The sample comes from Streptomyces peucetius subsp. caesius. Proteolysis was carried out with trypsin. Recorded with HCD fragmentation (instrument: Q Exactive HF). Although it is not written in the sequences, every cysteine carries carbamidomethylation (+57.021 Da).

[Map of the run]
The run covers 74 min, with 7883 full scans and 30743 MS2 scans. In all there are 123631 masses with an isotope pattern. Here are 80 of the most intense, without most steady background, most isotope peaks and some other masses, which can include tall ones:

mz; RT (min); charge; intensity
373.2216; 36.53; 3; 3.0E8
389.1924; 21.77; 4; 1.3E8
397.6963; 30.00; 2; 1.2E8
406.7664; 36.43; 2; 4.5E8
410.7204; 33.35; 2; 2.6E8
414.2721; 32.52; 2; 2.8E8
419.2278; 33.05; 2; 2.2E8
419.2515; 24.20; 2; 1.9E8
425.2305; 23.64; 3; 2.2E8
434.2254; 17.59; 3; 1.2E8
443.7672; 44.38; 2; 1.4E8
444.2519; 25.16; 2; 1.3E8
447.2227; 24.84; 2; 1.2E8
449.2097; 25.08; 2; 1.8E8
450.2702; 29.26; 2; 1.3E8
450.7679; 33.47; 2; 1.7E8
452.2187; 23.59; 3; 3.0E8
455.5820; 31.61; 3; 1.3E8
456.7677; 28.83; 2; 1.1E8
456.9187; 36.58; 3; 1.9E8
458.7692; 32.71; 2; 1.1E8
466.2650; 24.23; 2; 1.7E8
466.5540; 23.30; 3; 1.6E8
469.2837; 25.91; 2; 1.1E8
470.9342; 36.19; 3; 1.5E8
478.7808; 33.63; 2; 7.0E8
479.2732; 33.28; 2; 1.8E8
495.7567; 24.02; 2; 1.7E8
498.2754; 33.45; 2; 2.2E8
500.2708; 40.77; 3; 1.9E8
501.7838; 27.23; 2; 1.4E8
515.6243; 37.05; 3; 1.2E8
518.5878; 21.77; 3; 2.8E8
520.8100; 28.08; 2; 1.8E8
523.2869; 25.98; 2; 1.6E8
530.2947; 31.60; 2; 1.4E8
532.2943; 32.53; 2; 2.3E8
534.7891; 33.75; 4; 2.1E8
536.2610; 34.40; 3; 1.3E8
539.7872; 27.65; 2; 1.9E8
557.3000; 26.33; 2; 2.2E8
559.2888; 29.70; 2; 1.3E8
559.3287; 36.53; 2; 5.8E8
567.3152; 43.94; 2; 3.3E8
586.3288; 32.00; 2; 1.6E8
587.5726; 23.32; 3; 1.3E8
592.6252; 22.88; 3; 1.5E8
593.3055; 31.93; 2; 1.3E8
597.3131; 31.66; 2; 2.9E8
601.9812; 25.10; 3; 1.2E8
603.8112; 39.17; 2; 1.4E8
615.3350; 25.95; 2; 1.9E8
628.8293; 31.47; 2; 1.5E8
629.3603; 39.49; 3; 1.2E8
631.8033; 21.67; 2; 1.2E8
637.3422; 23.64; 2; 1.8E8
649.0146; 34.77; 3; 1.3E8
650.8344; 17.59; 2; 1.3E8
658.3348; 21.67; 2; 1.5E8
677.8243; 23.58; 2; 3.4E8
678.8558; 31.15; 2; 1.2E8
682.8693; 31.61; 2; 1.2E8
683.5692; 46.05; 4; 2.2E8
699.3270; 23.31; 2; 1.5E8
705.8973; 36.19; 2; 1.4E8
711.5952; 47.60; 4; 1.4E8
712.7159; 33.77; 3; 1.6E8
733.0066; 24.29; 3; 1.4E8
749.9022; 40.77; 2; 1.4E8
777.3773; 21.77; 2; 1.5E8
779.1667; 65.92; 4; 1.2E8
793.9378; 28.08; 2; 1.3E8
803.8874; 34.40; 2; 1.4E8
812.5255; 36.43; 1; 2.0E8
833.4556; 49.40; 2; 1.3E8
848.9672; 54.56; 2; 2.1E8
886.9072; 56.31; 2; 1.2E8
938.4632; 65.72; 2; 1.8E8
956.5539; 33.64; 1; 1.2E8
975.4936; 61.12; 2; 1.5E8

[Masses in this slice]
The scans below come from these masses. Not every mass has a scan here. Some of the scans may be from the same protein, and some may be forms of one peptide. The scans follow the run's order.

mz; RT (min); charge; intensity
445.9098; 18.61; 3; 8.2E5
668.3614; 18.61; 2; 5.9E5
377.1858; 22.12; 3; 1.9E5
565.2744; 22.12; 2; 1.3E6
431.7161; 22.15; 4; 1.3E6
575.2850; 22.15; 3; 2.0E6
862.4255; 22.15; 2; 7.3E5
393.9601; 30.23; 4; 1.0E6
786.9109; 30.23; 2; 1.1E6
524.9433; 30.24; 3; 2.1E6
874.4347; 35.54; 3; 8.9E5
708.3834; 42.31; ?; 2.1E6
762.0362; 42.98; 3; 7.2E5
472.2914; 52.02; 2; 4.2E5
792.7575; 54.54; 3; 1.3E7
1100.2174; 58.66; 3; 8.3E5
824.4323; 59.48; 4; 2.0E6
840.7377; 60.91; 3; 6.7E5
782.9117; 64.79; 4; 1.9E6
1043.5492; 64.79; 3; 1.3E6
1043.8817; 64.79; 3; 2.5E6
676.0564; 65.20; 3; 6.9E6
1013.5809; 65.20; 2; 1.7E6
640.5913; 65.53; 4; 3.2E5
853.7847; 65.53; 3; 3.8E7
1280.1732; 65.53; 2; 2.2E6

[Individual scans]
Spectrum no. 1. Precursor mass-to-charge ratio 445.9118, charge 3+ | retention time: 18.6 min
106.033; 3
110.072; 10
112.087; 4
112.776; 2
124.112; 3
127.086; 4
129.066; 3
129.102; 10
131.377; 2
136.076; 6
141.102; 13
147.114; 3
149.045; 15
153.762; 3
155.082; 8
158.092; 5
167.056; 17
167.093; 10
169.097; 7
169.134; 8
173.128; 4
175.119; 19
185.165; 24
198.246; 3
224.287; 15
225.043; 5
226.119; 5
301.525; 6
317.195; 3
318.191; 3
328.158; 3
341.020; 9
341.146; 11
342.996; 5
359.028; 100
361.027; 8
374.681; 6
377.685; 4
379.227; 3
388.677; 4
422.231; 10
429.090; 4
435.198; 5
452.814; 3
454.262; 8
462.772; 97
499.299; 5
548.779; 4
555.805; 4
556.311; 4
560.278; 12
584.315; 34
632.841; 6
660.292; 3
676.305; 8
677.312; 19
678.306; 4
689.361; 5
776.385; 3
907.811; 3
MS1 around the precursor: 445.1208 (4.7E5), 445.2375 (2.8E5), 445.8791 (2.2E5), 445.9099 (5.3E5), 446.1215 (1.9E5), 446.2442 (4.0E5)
Annotated peaks: 175.119 (y1 +R) | 499.299 (y4 +PVQ) | 462.772 (y8 2+) | 555.805 (y10 2+ +AD) | 584.315 (y11 2+ +G) | 632.841 (y12 2+ +P) | 422.231 (y12 3+) | 169.097 (b2 +AP) | 226.119 (b3 +G) | 158.092 (y1-NH3) | 454.262 (y8-NH3 2+) | 141.102 (a2) | 341.146 (PGAD internal) | 112.087 (imm(R-NH3)) | 556.311 (y10 2+ isotope)
First choice: APGADPATRPVQR (confidence 99%)

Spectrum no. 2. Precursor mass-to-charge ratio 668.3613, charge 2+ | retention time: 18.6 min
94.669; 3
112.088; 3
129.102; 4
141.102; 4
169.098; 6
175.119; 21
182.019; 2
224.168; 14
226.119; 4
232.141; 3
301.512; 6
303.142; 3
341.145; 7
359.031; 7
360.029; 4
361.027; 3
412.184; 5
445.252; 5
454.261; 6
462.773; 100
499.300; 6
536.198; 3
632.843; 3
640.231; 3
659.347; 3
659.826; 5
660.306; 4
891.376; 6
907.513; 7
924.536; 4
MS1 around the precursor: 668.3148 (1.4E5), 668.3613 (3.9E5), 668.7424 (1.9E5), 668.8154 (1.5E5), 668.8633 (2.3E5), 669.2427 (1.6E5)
Same neutral mass as scan 1, at another charge and at about the same time. Recurring here: that scan's b2, b3, y1, y4, y8 2+ and y12 2+.
Annotated peaks: 175.119 (y1 +R) | 499.300 (y4 +PVQ) | 924.536 (y8) | 462.773 (y8 2+) | 632.843 (y12 2+) | 169.098 (b2 +AP) | 226.119 (b3 +G) | 412.184 (b5 +AD) | 907.513 (y8-NH3) | 454.261 (y8-NH3 2+) | 141.102 (a2) | 341.145 (PGAD internal) | 112.088 (imm(R-NH3))
First choice: APGADPATRPVQR (confidence 99%)

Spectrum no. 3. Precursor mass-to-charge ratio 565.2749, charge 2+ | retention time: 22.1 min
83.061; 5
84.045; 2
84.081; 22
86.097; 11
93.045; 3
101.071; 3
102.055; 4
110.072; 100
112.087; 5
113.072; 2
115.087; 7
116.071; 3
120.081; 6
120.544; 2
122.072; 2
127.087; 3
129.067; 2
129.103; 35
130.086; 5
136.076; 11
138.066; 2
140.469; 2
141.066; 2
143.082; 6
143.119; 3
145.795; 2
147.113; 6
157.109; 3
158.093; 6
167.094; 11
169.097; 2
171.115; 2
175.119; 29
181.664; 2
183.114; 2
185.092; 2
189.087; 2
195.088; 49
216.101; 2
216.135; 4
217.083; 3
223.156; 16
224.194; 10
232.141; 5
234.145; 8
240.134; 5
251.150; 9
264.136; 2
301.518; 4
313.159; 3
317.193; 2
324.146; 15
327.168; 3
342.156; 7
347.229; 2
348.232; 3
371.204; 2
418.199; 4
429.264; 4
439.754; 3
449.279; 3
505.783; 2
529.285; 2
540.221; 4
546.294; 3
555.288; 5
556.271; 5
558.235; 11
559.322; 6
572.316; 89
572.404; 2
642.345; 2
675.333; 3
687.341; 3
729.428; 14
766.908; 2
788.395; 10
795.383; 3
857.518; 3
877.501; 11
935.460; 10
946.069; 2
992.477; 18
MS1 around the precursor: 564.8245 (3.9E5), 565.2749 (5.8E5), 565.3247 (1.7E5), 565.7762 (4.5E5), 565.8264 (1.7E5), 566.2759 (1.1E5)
Annotated peaks: 175.119 (y1 +R) | 317.193 (y3 +AA) | 572.316 (y6 +PSA) | 687.341 (y7 +D) | 788.395 (y8 +T) | 935.460 (y9 +F) | 992.477 (y10 +G) | 195.088 (b2 +HG) | 342.156 (b3 +F) | 558.235 (b5 +TD) | 157.109 (y1-H2O) | 158.093 (y1-NH3) | 371.204 (y4-NH3) | 555.288 (y6-NH3) | 324.146 (b3-H2O) | 540.221 (b5-H2O) | 167.094 (a2) | 556.271 (parent-H2O 2+) | 115.087 (AA-CO internal) | 143.082 (AA internal) | 185.092 (PS internal) | 189.087 (TD-CO internal) | 217.083 (TD internal) | 327.168 (PSAA internal) | 110.072 (imm(H)) | 112.087 (imm(R-NH3)) | 120.081 (imm(F))
First choice: HGFTDPSAAAR (confidence 99%)

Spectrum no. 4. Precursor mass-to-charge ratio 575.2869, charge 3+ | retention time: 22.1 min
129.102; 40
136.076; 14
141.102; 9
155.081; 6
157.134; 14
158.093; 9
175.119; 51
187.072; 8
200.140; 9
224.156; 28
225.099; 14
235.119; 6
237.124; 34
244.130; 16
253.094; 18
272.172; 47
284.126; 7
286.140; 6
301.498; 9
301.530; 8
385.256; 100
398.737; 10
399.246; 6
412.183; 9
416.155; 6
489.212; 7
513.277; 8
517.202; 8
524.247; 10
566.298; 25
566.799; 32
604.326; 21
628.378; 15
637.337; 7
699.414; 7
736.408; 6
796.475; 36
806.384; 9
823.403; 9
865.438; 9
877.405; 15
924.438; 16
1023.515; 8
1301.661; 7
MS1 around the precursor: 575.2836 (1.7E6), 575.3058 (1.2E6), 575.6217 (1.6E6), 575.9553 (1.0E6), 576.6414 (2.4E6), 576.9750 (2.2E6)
Annotated peaks: 175.119 (y1 +R) | 385.256 (y3 +PI) | 628.378 (y5 +KD) | 699.414 (y6 +A) | 796.475 (y7 +P) | 398.737 (y7 2+) | 604.326 (y11 2+) | 517.202 (b4) | 158.093 (y1-NH3) | 237.124 (a2) | 489.212 (a4) | 155.081 (PG internal) | 187.072 (GE internal) | 200.140 (AK internal) | 225.099 (DH-CO internal) | 235.119 (HP internal) | 244.130 (KD internal) | 253.094 (DH internal) | 284.126 (PGE internal) | 412.183 (PGEQ internal) | 416.155 (YDH internal) | 136.076 (imm(Y))
First choice: TYDHPGEQPAKDPIR (confidence 90%)

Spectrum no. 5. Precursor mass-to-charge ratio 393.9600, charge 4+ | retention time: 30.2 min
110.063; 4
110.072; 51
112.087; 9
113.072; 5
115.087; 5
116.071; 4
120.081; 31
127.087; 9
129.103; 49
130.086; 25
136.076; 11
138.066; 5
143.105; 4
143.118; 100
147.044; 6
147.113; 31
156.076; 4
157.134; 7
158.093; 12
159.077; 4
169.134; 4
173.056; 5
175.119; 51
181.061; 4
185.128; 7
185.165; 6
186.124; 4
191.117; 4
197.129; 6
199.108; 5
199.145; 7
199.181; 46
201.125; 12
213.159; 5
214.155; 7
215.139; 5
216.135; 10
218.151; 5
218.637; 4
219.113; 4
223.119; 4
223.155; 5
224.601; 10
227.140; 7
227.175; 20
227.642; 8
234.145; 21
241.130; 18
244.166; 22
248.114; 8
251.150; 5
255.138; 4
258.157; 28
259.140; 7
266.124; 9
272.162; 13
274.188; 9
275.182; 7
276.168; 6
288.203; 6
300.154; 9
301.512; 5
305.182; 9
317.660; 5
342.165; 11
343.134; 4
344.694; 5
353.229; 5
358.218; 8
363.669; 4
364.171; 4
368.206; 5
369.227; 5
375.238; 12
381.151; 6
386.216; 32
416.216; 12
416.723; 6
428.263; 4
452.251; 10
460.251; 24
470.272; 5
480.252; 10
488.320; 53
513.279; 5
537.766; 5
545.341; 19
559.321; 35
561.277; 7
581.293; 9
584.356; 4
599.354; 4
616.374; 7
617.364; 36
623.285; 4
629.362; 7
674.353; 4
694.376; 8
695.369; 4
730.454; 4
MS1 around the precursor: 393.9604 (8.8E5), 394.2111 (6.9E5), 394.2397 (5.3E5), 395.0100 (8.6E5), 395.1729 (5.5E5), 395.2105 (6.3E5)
Annotated peaks: 147.113 (y1 +K) | 234.145 (y2 +S) | 305.182 (y3 +A) | 452.251 (y4 +F) | 581.293 (y5 +E) | 694.376 (y6 +I) | 480.252 (y9 2+ +GAH) | 537.766 (y10 2+ +D) | 258.157 (b2 +TR) | 386.216 (b3 +Q) | 129.103 (y1-H2O) | 130.086 (y1-NH3) | 216.135 (y2-H2O) | 241.130 (b2-NH3) | 368.206 (b3-H2O) | 358.218 (a3) | 266.124 (GAH internal) | 381.151 (DGAH internal) | 513.279 (RQLD internal) | 110.072 (imm(H)) | 112.087 (imm(R-NH3)) | 120.081 (imm(F))
First choice: TRQLDGAHIEFASK (confidence 99%)

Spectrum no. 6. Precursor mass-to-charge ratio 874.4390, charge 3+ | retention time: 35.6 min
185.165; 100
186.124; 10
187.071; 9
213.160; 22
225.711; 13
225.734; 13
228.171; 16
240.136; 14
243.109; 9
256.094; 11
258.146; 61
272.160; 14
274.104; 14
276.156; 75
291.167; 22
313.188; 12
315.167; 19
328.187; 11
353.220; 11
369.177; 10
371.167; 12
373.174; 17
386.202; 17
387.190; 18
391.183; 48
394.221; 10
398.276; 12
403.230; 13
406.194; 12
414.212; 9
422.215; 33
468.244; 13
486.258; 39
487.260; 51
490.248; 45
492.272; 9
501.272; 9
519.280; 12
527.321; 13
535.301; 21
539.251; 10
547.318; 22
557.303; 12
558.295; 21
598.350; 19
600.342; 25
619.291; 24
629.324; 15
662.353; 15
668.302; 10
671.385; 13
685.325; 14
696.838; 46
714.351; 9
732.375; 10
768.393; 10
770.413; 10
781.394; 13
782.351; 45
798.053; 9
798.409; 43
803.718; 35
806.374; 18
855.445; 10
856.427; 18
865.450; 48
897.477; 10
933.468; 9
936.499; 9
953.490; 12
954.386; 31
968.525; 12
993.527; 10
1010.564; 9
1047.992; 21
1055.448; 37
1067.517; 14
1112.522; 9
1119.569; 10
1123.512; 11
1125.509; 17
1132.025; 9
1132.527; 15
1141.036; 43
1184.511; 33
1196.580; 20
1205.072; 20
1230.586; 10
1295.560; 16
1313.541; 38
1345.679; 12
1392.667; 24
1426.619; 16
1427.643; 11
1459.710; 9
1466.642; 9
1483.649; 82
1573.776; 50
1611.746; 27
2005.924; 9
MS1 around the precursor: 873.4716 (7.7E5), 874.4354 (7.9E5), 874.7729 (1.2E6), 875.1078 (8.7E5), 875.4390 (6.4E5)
Annotated peaks: 276.156 (y2 +EK) | 391.183 (y3 +D) | 490.248 (y4 +V) | 619.291 (y5 +E) | 782.351 (y6 +Y) | 954.386 (y8 +GD) | 1055.448 (y9 +T) | 1184.511 (y10 +E) | 1313.541 (y11 +E) | 1426.619 (y12 +I) | 1483.649 (y13 +G) | 1611.746 (y14 +K) | 806.374 (y14 2+) | 1047.992 (y19 2+) | 1112.522 (y20 2+ +E) | 1141.036 (y21 2+ +G) | 1205.072 (y22 2+ +K) | 803.718 (y22 3+) | 213.160 (b2 +LV) | 398.276 (b4 +KG) | 527.321 (b5 +E) | 598.350 (b6 +A) | 328.187 (b7 2+ +G) | 897.477 (b9 +NQ) | 1010.564 (b10 +L) | 258.146 (y2-H2O) | 373.174 (y3-H2O) | 1466.642 (y13-NH3) | 2005.924 (y18-H2O) | 1132.025 (y21-H2O 2+) | 1132.527 (y21-NH3 2+) | 1196.580 (y22-NH3 2+) | 291.167 (b6-NH3 2+) | 993.527 (b10-NH3) | 185.165 (a2) | 186.124 (KG internal) | 187.071 (GE internal) | 228.171 (VK internal) | 243.109 (NQ internal) | 256.094 (TGD-H2O internal) | 274.104 (TGD internal) | 315.167 (KGE internal) | 371.167 (AGNQ internal) | 386.202 (KGEA internal)
First choice: LVKGEAGNQLKGIEETGDYEVDEK (confidence 99%)

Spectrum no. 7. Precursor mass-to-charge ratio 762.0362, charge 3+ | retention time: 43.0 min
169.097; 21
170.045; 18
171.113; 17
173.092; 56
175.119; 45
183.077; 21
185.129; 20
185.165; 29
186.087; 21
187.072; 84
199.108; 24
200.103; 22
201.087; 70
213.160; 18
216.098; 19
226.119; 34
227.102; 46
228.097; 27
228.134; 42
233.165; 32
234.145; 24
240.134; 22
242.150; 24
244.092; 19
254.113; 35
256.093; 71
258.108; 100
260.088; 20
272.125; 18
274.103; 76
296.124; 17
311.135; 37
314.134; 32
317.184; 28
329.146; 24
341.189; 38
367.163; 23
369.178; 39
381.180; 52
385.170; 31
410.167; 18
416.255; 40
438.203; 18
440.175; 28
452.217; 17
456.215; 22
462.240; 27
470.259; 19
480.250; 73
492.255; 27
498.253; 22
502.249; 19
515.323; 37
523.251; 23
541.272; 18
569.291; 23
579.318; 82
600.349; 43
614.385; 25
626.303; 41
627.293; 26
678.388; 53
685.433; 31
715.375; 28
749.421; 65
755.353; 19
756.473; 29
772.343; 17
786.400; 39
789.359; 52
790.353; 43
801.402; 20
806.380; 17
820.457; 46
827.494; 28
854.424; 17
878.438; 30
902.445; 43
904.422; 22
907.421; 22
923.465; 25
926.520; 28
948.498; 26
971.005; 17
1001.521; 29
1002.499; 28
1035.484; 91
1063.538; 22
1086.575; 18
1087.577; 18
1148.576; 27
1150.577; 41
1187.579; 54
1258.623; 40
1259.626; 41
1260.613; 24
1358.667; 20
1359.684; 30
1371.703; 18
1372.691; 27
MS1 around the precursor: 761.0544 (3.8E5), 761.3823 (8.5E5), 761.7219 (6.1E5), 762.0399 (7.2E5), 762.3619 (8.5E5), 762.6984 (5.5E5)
Annotated peaks: 341.189 (y3 +HGK) | 626.303 (y6 +GNN) | 789.359 (y7 +Y) | 902.445 (y8 +I) | 1001.521 (y9 +V) | 1187.579 (y11 +GE) | 1258.623 (y12 +A) | 1371.703 (y13 +L) | 878.438 (y17 2+) | 201.087 (b2 +EA) | 272.125 (b3 +A) | 329.146 (b4 +G) | 438.203 (y4-NH3) | 772.343 (y7-NH3) | 183.077 (b2-H2O) | 254.113 (b3-H2O) | 311.135 (b4-H2O) | 440.175 (b5-H2O) | 173.092 (a2) | 200.103 (AAG internal) | 242.150 (LAG internal) | 258.108 (AGE internal) | 296.124 (PES-H2O internal) | 314.134 (PES internal) | 385.170 (APES internal) | 498.253 (PESAL internal) | 569.291 (PESALA internal) | 1259.626 (y12 isotope)
First choice: EAAGEAPESALAGEVIYGNNHGK (confidence 99%)

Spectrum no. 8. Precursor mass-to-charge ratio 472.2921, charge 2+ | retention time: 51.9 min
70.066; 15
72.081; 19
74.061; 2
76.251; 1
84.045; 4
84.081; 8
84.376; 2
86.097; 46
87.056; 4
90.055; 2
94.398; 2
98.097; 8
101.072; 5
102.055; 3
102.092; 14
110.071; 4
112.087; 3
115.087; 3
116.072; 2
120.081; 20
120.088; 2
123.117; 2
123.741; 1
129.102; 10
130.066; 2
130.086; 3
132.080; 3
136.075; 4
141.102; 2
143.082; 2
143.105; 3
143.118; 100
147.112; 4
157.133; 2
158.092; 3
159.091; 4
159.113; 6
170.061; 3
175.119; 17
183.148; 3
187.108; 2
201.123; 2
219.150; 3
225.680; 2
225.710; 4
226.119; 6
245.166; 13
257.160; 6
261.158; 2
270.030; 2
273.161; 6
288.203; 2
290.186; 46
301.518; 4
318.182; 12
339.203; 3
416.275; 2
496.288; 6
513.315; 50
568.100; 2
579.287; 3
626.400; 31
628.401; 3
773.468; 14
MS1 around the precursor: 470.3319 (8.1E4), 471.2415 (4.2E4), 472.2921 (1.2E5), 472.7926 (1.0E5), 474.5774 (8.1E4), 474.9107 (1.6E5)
Annotated peaks: 175.119 (y1 +R) | 288.203 (y2 +L) | 513.315 (y5 +GPA) | 257.160 (y5 2+) | 626.400 (y6 +L) | 261.158 (b2 +LF) | 318.182 (b3 +G) | 158.092 (y1-NH3) | 496.288 (y5-NH3) | 290.186 (a3) | 226.119 (GPA internal) | 339.203 (LGPA internal) | 70.066 (imm(P)) | 86.097 (imm(L/I)) | 112.087 (imm(R-NH3)) | 120.081 (imm(F))
First choice: LFGLGPALR (confidence 95%)

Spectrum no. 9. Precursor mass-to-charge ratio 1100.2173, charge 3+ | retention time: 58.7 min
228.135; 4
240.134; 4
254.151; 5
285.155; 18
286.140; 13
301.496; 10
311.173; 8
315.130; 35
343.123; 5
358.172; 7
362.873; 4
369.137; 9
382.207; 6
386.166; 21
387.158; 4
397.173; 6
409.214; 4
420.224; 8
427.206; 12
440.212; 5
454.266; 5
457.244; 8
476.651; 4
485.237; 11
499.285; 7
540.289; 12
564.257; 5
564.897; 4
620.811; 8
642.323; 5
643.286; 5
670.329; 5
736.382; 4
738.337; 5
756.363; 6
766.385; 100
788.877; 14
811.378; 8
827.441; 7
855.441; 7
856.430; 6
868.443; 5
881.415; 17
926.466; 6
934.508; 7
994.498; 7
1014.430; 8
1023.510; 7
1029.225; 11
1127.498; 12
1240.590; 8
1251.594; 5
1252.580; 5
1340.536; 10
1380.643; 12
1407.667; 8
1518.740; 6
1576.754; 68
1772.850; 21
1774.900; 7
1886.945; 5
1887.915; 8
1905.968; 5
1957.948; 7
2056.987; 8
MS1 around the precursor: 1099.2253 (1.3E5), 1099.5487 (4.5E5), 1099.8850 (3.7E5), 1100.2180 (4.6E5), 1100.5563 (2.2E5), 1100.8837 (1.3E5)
Annotated peaks: none
First choice: no peptide assigned

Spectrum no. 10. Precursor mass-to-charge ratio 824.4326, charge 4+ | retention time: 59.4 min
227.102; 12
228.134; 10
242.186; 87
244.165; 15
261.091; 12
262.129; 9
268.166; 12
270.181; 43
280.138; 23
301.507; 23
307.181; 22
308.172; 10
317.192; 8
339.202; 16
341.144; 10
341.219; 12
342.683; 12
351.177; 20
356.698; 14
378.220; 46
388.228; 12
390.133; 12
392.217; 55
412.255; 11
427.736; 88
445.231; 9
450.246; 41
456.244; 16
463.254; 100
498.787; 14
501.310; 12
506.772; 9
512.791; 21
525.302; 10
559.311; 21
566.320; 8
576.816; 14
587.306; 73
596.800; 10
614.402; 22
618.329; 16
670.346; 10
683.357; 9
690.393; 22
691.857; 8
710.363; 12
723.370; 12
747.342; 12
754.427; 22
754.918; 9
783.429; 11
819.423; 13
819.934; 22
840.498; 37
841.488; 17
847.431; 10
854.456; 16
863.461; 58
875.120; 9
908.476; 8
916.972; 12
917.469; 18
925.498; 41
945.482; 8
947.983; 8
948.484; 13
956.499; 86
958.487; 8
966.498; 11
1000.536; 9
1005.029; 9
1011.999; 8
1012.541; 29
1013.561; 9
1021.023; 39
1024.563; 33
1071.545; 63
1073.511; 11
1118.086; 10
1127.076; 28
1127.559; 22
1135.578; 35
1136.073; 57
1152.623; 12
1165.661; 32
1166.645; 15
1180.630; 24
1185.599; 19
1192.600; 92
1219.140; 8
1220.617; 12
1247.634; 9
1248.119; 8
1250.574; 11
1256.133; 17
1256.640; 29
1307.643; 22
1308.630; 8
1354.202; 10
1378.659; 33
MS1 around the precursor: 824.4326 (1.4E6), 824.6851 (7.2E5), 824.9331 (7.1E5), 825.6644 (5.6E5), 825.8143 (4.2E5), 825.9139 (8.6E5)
Annotated peaks: 317.192 (y3 +AAR) | 388.228 (y4 +A) | 501.310 (y5 +L) | 614.402 (y6 +L) | 840.498 (y8 +PE) | 1165.661 (y11 +PVE) | 754.427 (y13 2+ +WR) | 819.934 (y14 2+ +M) | 863.461 (y15 2+ +S) | 956.499 (y16 2+ +W) | 1021.023 (y17 2+ +E) | 1071.545 (y18 2+ +T) | 1135.578 (y19 2+ +Q) | 1220.617 (y21 2+ +AV) | 1256.133 (y22 2+ +A) | 1354.202 (y24 2+ +PV) | 280.138 (b3 +AAH) | 351.177 (b4 +A) | 450.246 (b5 +V) | 587.306 (b6 +H) | 342.683 (b7 2+ +P) | 783.429 (b8 +V) | 392.217 (b8 2+) | 854.456 (b9 +A) | 427.736 (b9 2+) | 925.498 (b10 +A) | 463.254 (b10 2+) | 1024.563 (b11 +V) | 512.791 (b11 2+) | 1152.623 (b12 +Q) | 576.816 (b12 2+) | 691.857 (b14 2+ +TE) | 710.363 (b19 3+) | 947.983 (y16-NH3 2+) | 1011.999 (y17-H2O 2+) | 1127.076 (y19-NH3 2+) | 1247.634 (y22-NH3 2+) | 262.129 (b3-H2O) | 618.329 (b13-H2O 2+) | 683.357 (b14-NH3 2+) | 819.423 (b16-H2O 2+) | 559.311 (a6) | 227.102 (EP internal) | 228.134 (VQ internal) | 268.166 (PVA internal) | 308.172 (HAV internal) | 339.202 (PVAA internal) | 341.219 (VAAV internal) | 445.231 (HAVH internal) | 948.484 (y16-NH3 2+ isotope) | 1136.073 (y19 2+ isotope) | 1256.640 (y22 2+ isotope)
First choice: AAHAVHPVAAVQTEWSMWRPVEPELLAAAR isolated at M+1 (confidence 99%)

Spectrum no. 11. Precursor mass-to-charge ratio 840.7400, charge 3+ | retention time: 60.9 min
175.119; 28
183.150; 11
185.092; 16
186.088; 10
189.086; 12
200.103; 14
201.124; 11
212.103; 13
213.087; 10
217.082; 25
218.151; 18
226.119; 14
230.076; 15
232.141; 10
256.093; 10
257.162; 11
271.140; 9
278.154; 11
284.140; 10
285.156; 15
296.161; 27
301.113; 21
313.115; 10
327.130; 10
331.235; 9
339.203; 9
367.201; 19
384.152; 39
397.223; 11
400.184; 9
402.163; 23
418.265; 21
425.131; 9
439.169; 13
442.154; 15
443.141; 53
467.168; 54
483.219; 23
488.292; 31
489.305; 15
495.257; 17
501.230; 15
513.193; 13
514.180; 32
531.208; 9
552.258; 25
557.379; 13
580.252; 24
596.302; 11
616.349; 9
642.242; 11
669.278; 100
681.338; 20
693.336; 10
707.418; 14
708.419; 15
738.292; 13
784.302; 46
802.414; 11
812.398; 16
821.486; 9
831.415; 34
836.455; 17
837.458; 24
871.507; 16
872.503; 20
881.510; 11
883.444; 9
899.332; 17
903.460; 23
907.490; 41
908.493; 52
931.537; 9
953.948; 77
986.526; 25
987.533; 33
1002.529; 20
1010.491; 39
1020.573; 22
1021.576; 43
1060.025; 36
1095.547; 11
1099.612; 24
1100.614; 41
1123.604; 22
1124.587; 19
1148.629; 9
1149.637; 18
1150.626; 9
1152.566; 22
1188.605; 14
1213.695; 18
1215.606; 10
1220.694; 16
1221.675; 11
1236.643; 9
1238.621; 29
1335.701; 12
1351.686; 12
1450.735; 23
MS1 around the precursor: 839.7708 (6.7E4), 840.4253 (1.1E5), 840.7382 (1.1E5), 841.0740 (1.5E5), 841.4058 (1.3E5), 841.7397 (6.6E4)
Annotated peaks: 175.119 (y1 +R) | 669.278 (y5) | 784.302 (y6 +N[+0.9840]) | 899.332 (y7 +D) | 953.948 (y15 2+) | 1010.491 (y16 2+ +L) | 1060.025 (y17 2+ +V) | 1095.547 (y18 2+ +A) | 1152.566 (y20 2+ +GG) | 217.082 (b2 +TD) | 402.163 (b5 +GGA) | 501.230 (b6 +V) | 256.093 (b3-H2O) | 313.115 (b4-H2O) | 384.152 (b5-H2O) | 483.219 (b6-H2O) | 596.302 (b7-H2O) | 189.086 (a2) | 186.088 (GGA internal) | 230.076 (DGG internal) | 285.156 (GGAV internal) | 301.113 (DGGA internal) | 397.223 (LPW internal)
First choice: TDGGAVLPWLVIRQDDN[+0.9840]GNCYR (confidence 90%)

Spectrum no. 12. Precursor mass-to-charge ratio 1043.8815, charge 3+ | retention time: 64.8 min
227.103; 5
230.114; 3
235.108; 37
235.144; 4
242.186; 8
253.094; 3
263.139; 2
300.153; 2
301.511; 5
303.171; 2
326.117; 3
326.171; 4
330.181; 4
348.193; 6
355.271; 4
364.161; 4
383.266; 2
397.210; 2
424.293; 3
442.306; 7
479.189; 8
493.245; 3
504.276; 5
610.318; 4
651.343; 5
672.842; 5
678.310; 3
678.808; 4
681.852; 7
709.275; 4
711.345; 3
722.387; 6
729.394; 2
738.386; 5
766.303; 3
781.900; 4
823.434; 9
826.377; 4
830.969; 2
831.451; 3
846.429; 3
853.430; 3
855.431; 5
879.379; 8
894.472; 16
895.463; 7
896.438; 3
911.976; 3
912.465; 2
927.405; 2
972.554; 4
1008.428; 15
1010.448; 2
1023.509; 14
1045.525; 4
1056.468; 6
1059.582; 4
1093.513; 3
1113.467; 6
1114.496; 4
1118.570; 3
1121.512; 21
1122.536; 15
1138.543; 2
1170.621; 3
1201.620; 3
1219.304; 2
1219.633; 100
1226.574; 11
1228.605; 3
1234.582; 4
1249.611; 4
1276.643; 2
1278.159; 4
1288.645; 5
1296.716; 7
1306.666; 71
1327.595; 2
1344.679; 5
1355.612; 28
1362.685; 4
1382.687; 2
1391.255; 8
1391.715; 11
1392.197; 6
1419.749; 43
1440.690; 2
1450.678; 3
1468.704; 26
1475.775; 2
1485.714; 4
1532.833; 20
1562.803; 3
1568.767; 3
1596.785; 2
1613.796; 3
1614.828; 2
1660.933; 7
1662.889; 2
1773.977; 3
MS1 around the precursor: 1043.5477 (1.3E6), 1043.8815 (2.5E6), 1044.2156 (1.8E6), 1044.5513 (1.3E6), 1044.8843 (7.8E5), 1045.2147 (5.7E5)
Annotated peaks: 504.276 (y4) | 651.343 (y5 +F) | 326.171 (y5 2+) | 722.387 (y6 +A) | 823.434 (y7 +T) | 894.472 (y8 +A) | 1023.509 (y9 +E) | 1219.633 (y11 +PV) | 610.318 (y11 2+) | 1306.666 (y12 +S) | 1419.749 (y13 +L) | 1532.833 (y14 +I) | 1660.933 (y15 +K) | 830.969 (y15 2+) | 1773.977 (y16 +I) | 1278.159 (y23 2+) | 235.108 (b2 +AY) | 348.193 (b3 +L) | 711.345 (b6 +PEH) | 826.377 (b7 +D) | 927.405 (b8 +T) | 1056.468 (b9 +E) | 1113.467 (b10 +G) | 1226.574 (b11 +L) | 1355.612 (b12 +E) | 678.310 (b12 2+) | 1468.704 (b13 +I) | 1596.785 (b14 +K) | 855.431 (b15 2+ +I) | 911.976 (b16 2+ +L) | 1201.620 (y11-H2O) | 1288.645 (y12-H2O) | 1382.687 (y25-NH3 2+) | 330.181 (b3-H2O) | 1450.678 (b13-H2O) | 846.429 (b15-H2O 2+) | 227.103 (PE internal) | 242.186 (IK internal) | 253.094 (HD internal) | 300.153 (EGL internal) | 355.271 (IKI internal) | 364.161 (PEH internal) | 397.210 (PVEA internal) | 442.306 (KILS internal) | 479.189 (PEHD internal) | 709.275 (PEHDTE internal) | 678.808 (b12 2+ isotope)
First choice: AYLPEHDTEGLEIKILSPVEATAFSLER isolated at M+1 (confidence 99%)

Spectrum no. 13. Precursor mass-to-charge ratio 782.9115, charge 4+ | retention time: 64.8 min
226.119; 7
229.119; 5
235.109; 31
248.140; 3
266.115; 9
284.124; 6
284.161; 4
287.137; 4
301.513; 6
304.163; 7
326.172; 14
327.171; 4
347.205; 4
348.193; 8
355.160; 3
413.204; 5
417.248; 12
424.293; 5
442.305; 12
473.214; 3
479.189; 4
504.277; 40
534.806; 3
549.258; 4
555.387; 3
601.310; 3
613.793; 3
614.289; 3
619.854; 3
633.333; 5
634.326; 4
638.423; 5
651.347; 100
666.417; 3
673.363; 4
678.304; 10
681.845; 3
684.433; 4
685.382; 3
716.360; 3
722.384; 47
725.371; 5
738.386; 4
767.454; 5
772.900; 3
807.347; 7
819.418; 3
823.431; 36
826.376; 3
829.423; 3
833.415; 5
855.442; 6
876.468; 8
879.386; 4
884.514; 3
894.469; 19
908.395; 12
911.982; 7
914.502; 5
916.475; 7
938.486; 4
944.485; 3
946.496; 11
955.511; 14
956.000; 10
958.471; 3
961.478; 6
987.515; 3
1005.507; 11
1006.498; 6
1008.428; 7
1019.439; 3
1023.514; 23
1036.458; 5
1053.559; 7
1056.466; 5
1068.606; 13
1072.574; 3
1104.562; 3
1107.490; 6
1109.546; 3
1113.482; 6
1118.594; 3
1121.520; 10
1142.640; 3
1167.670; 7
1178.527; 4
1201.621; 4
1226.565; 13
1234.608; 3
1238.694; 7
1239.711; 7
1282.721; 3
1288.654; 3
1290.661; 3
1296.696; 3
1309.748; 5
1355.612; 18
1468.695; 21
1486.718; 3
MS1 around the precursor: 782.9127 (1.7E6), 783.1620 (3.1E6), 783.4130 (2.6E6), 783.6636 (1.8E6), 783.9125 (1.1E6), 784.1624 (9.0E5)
Annotated peaks: 304.163 (y2 +ER) | 417.248 (y3 +L) | 504.277 (y4 +S) | 651.347 (y5 +F) | 326.172 (y5 2+) | 722.384 (y6 +A) | 823.431 (y7 +T) | 894.469 (y8 +A) | 1023.514 (y9 +E) | 235.109 (b2 +AY) | 348.193 (b3 +L) | 826.376 (b7) | 1056.466 (b9 +TE) | 1113.482 (b10 +G) | 1226.565 (b11 +L) | 613.793 (b11 2+) | 1355.612 (b12 +E) | 678.304 (b12 2+) | 1468.695 (b13 +I) | 855.442 (b15 2+ +KI) | 911.982 (b16 2+ +L) | 955.511 (b17 2+ +S) | 1053.559 (b19 2+ +PV) | 287.137 (y2-NH3) | 633.333 (y5-H2O) | 634.326 (y5-NH3) | 876.468 (y8-H2O) | 1005.507 (y9-H2O) | 1006.498 (y9-NH3) | 1104.562 (y10-H2O) | 1201.621 (y11-H2O) | 601.310 (y11-H2O 2+) | 1288.654 (y12-H2O) | 946.496 (b17-H2O 2+) | 229.119 (VE internal) | 284.161 (SPV internal) | 413.204 (SPVE internal) | 442.305 (KILS internal) | 479.189 (PEHD internal) | 614.289 (b11 2+ isotope)
First choice: AYLPEHDTEGLEIKILSPVEATAFSLER (confidence 99%)

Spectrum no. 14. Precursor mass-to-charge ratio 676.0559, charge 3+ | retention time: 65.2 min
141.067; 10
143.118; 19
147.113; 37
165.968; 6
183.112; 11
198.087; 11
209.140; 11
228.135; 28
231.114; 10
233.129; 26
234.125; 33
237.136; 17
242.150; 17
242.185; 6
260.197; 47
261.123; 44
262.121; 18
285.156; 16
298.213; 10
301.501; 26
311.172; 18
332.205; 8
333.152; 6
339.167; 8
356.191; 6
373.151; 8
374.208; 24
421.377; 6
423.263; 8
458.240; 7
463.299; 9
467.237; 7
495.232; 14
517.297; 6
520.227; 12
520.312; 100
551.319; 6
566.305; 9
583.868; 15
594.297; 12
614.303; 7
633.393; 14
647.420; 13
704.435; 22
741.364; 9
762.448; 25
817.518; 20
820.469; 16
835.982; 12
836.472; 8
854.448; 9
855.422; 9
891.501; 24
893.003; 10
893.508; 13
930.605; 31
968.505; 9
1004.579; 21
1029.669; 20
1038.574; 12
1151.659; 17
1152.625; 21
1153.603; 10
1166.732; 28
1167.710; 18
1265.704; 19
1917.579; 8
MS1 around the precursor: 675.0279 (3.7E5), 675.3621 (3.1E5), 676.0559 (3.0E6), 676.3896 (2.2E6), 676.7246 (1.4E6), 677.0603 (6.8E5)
Annotated peaks: 147.113 (y1 +K) | 260.197 (y2 +I) | 423.263 (y3 +Y) | 520.312 (y4 +P) | 633.393 (y5 +L) | 704.435 (y6 +A) | 817.518 (y7 +L) | 930.605 (y8 +L) | 1029.669 (y9 +V) | 1166.732 (y10 +H) | 583.868 (y10 2+) | 762.448 (y15 2+) | 835.982 (y16 2+ +F) | 893.003 (y17 2+ +N) | 242.150 (b3 +AGI) | 356.191 (b4 +N) | 242.185 (y2-H2O) | 339.167 (b4-NH3) | 285.156 (GIN internal) | 298.213 (LLA internal) | 374.208 (LPY internal) | 463.299 (HVLL internal) | 893.508 (y17 2+ isotope)
First choice: AGINFGGSGVHVLLALPYIK (confidence 99%)

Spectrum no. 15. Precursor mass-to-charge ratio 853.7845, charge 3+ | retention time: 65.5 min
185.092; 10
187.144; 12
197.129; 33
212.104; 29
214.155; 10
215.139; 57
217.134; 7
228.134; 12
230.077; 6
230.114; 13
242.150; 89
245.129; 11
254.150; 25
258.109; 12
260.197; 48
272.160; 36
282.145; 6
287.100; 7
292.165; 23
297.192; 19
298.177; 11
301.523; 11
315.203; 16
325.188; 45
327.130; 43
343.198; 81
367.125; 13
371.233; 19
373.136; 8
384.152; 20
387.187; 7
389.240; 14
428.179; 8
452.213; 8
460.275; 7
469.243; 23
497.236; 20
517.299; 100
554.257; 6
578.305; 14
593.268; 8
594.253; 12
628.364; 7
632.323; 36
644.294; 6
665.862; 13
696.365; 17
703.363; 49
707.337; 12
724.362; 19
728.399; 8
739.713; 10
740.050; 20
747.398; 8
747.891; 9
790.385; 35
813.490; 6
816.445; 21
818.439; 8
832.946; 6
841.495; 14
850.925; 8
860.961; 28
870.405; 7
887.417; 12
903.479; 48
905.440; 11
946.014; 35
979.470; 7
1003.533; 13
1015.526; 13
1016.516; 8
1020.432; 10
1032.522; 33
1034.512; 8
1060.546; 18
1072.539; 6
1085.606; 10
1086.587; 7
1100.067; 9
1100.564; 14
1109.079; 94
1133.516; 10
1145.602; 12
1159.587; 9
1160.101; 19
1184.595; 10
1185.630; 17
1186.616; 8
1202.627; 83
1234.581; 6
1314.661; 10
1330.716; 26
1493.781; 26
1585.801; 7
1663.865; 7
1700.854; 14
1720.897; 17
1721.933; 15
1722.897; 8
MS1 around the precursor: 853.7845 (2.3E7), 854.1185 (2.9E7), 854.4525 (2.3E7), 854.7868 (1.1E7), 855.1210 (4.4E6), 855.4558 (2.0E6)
Annotated peaks: 260.197 (y2 +IK) | 389.240 (y3 +E) | 460.275 (y4 +A) | 517.299 (y5 +G) | 632.323 (y6 +D) | 703.363 (y7 +A) | 816.445 (y8 +L) | 903.479 (y9 +S) | 1032.522 (y10 +E) | 1145.602 (y11 +L) | 1202.627 (y12 +G) | 1330.716 (y13 +K) | 665.862 (y13 2+) | 1493.781 (y14 +Y) | 747.398 (y14 2+) | 1720.897 (y17 +GGI) | 860.961 (y17 2+) | 946.014 (y19 2+ +GL) | 1003.533 (y20 2+ +D) | 1060.546 (y21 2+ +N) | 1109.079 (y22 2+ +P) | 1159.587 (y23 2+ +T) | 242.150 (b3 +AGL) | 343.198 (b4 +T) | 371.233 (y3-H2O) | 1100.067 (y22-H2O 2+) | 1100.564 (y22-NH3 2+) | 325.188 (b4-H2O) | 214.155 (a3) | 315.203 (a4) | 187.144 (LT-CO internal) | 197.129 (LT-H2O internal) | 212.104 (PN internal) | 215.139 (LT internal) | 228.134 (GLG internal) | 230.077 (ND internal) | 254.150 (GLT-H2O internal) | 258.109 (GAE internal) | 272.160 (GLT internal) | 287.100 (NDG internal) | 292.165 (YK internal) | 327.130 (PND internal) | 373.136 (DGAE internal) | 384.152 (PNDG internal) | 387.187 (GLES internal) | 428.179 (TPND internal) | 497.236 (PNDGL internal) | 554.257 (PNDGLG internal)
First choice: AGLTPNDGLGGIYKGLESLADGAEIK (confidence 99%)

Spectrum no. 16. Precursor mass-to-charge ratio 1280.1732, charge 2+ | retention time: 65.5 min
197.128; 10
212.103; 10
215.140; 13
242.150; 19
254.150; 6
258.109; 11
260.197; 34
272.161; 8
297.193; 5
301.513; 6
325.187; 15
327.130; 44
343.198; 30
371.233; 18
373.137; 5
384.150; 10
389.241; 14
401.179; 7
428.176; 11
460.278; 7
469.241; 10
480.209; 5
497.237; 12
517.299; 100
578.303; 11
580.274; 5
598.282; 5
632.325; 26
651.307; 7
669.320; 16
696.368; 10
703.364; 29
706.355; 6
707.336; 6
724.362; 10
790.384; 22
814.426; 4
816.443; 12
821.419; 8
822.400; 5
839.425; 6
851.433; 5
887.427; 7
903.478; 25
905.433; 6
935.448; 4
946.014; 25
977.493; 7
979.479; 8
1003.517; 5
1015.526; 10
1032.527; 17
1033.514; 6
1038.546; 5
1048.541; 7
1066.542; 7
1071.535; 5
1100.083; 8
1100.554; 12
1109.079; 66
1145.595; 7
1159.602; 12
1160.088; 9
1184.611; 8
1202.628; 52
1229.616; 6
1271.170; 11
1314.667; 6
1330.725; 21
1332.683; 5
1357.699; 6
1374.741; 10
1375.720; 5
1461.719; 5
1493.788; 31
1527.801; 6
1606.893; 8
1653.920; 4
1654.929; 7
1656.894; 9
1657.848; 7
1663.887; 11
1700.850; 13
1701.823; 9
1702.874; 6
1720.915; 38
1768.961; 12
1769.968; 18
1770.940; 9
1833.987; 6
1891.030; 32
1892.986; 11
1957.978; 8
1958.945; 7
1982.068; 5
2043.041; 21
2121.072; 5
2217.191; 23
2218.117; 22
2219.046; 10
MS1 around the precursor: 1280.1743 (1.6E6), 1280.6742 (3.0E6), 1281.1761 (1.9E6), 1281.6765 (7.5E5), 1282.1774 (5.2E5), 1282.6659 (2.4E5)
The same neutral mass as scan 15, at another charge and at about the same time. Shared peaks include scan 15's y12, y13, y14, y17, y19 2+, y20 2+, y22 2+ and y23 2+.
Annotated peaks: 260.197 (y2 +IK) | 389.241 (y3 +E) | 460.278 (y4 +A) | 517.299 (y5 +G) | 632.325 (y6 +D) | 703.364 (y7 +A) | 816.443 (y8 +L) | 903.478 (y9 +S) | 1032.527 (y10 +E) | 1145.595 (y11 +L) | 1202.628 (y12 +G) | 1330.725 (y13 +K) | 1493.788 (y14 +Y) | 1663.887 (y16 +GI) | 1720.915 (y17 +G) | 1833.987 (y18 +L) | 1891.030 (y19 +G) | 946.014 (y19 2+) | 1003.517 (y20 2+ +D) | 1109.079 (y22 2+ +PN) | 1159.602 (y23 2+ +T) | 242.150 (b3 +AGL) | 343.198 (b4 +T) | 669.320 (b7 +PND) | 839.425 (b9 +GL) | 1066.542 (b12 +GGI) | 1229.616 (b13 +Y) | 1357.699 (b14 +K) | 1527.801 (b16 +GL) | 2043.041 (b21) | 371.233 (y3-H2O) | 1184.611 (y12-H2O) | 1100.083 (y22-H2O 2+) | 1100.554 (y22-NH3 2+) | 325.187 (b4-H2O) | 651.307 (b7-H2O) | 821.419 (b9-H2O) | 822.400 (b9-NH3) | 935.448 (b11-H2O) | 1048.541 (b12-H2O) | 1271.170 (parent-H2O 2+) | 197.128 (LT-H2O internal) | 212.103 (PN internal) | 215.140 (LT internal) | 254.150 (GLT-H2O internal) | 258.109 (GAE internal) | 272.161 (GLT internal) | 327.130 (PND internal) | 373.137 (DGAE internal) | 384.150 (PNDG internal) | 428.176 (TPND internal) | 497.237 (PNDGL internal)
First choice: AGLTPNDGLGGIYKGLESLADGAEIK (confidence 99%)

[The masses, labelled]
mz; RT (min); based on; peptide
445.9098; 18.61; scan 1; APGADPATRPVQR
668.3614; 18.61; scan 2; APGADPATRPVQR
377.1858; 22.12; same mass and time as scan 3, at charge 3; HGFTDPSAAAR
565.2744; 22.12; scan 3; HGFTDPSAAAR
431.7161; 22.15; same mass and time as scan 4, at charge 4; TYDHPGEQPAKDPIR
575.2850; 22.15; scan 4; TYDHPGEQPAKDPIR
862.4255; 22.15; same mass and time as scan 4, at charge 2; TYDHPGEQPAKDPIR
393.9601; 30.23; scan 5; TRQLDGAHIEFASK
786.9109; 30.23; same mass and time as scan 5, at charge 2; TRQLDGAHIEFASK
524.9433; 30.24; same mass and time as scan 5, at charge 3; TRQLDGAHIEFASK
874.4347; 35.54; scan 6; LVKGEAGNQLKGIEETGDYEVDEK
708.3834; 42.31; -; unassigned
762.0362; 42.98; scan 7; EAAGEAPESALAGEVIYGNNHGK
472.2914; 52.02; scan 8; LFGLGPALR
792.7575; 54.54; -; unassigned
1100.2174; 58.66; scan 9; unassigned
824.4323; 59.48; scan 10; AAHAVHPVAAVQTEWSMWRPVEPELLAAAR isolated at M+1
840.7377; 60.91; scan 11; TDGGAVLPWLVIRQDDN[+0.9840]GNCYR
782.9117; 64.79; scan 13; AYLPEHDTEGLEIKILSPVEATAFSLER
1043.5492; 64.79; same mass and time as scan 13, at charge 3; AYLPEHDTEGLEIKILSPVEATAFSLER
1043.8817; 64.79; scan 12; AYLPEHDTEGLEIKILSPVEATAFSLER isolated at M+1
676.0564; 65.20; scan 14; AGINFGGSGVHVLLALPYIK
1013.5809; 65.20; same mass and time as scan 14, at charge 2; AGINFGGSGVHVLLALPYIK
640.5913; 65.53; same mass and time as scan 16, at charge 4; AGLTPNDGLGGIYKGLESLADGAEIK
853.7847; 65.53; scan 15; AGLTPNDGLGGIYKGLESLADGAEIK
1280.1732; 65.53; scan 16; AGLTPNDGLGGIYKGLESLADGAEIK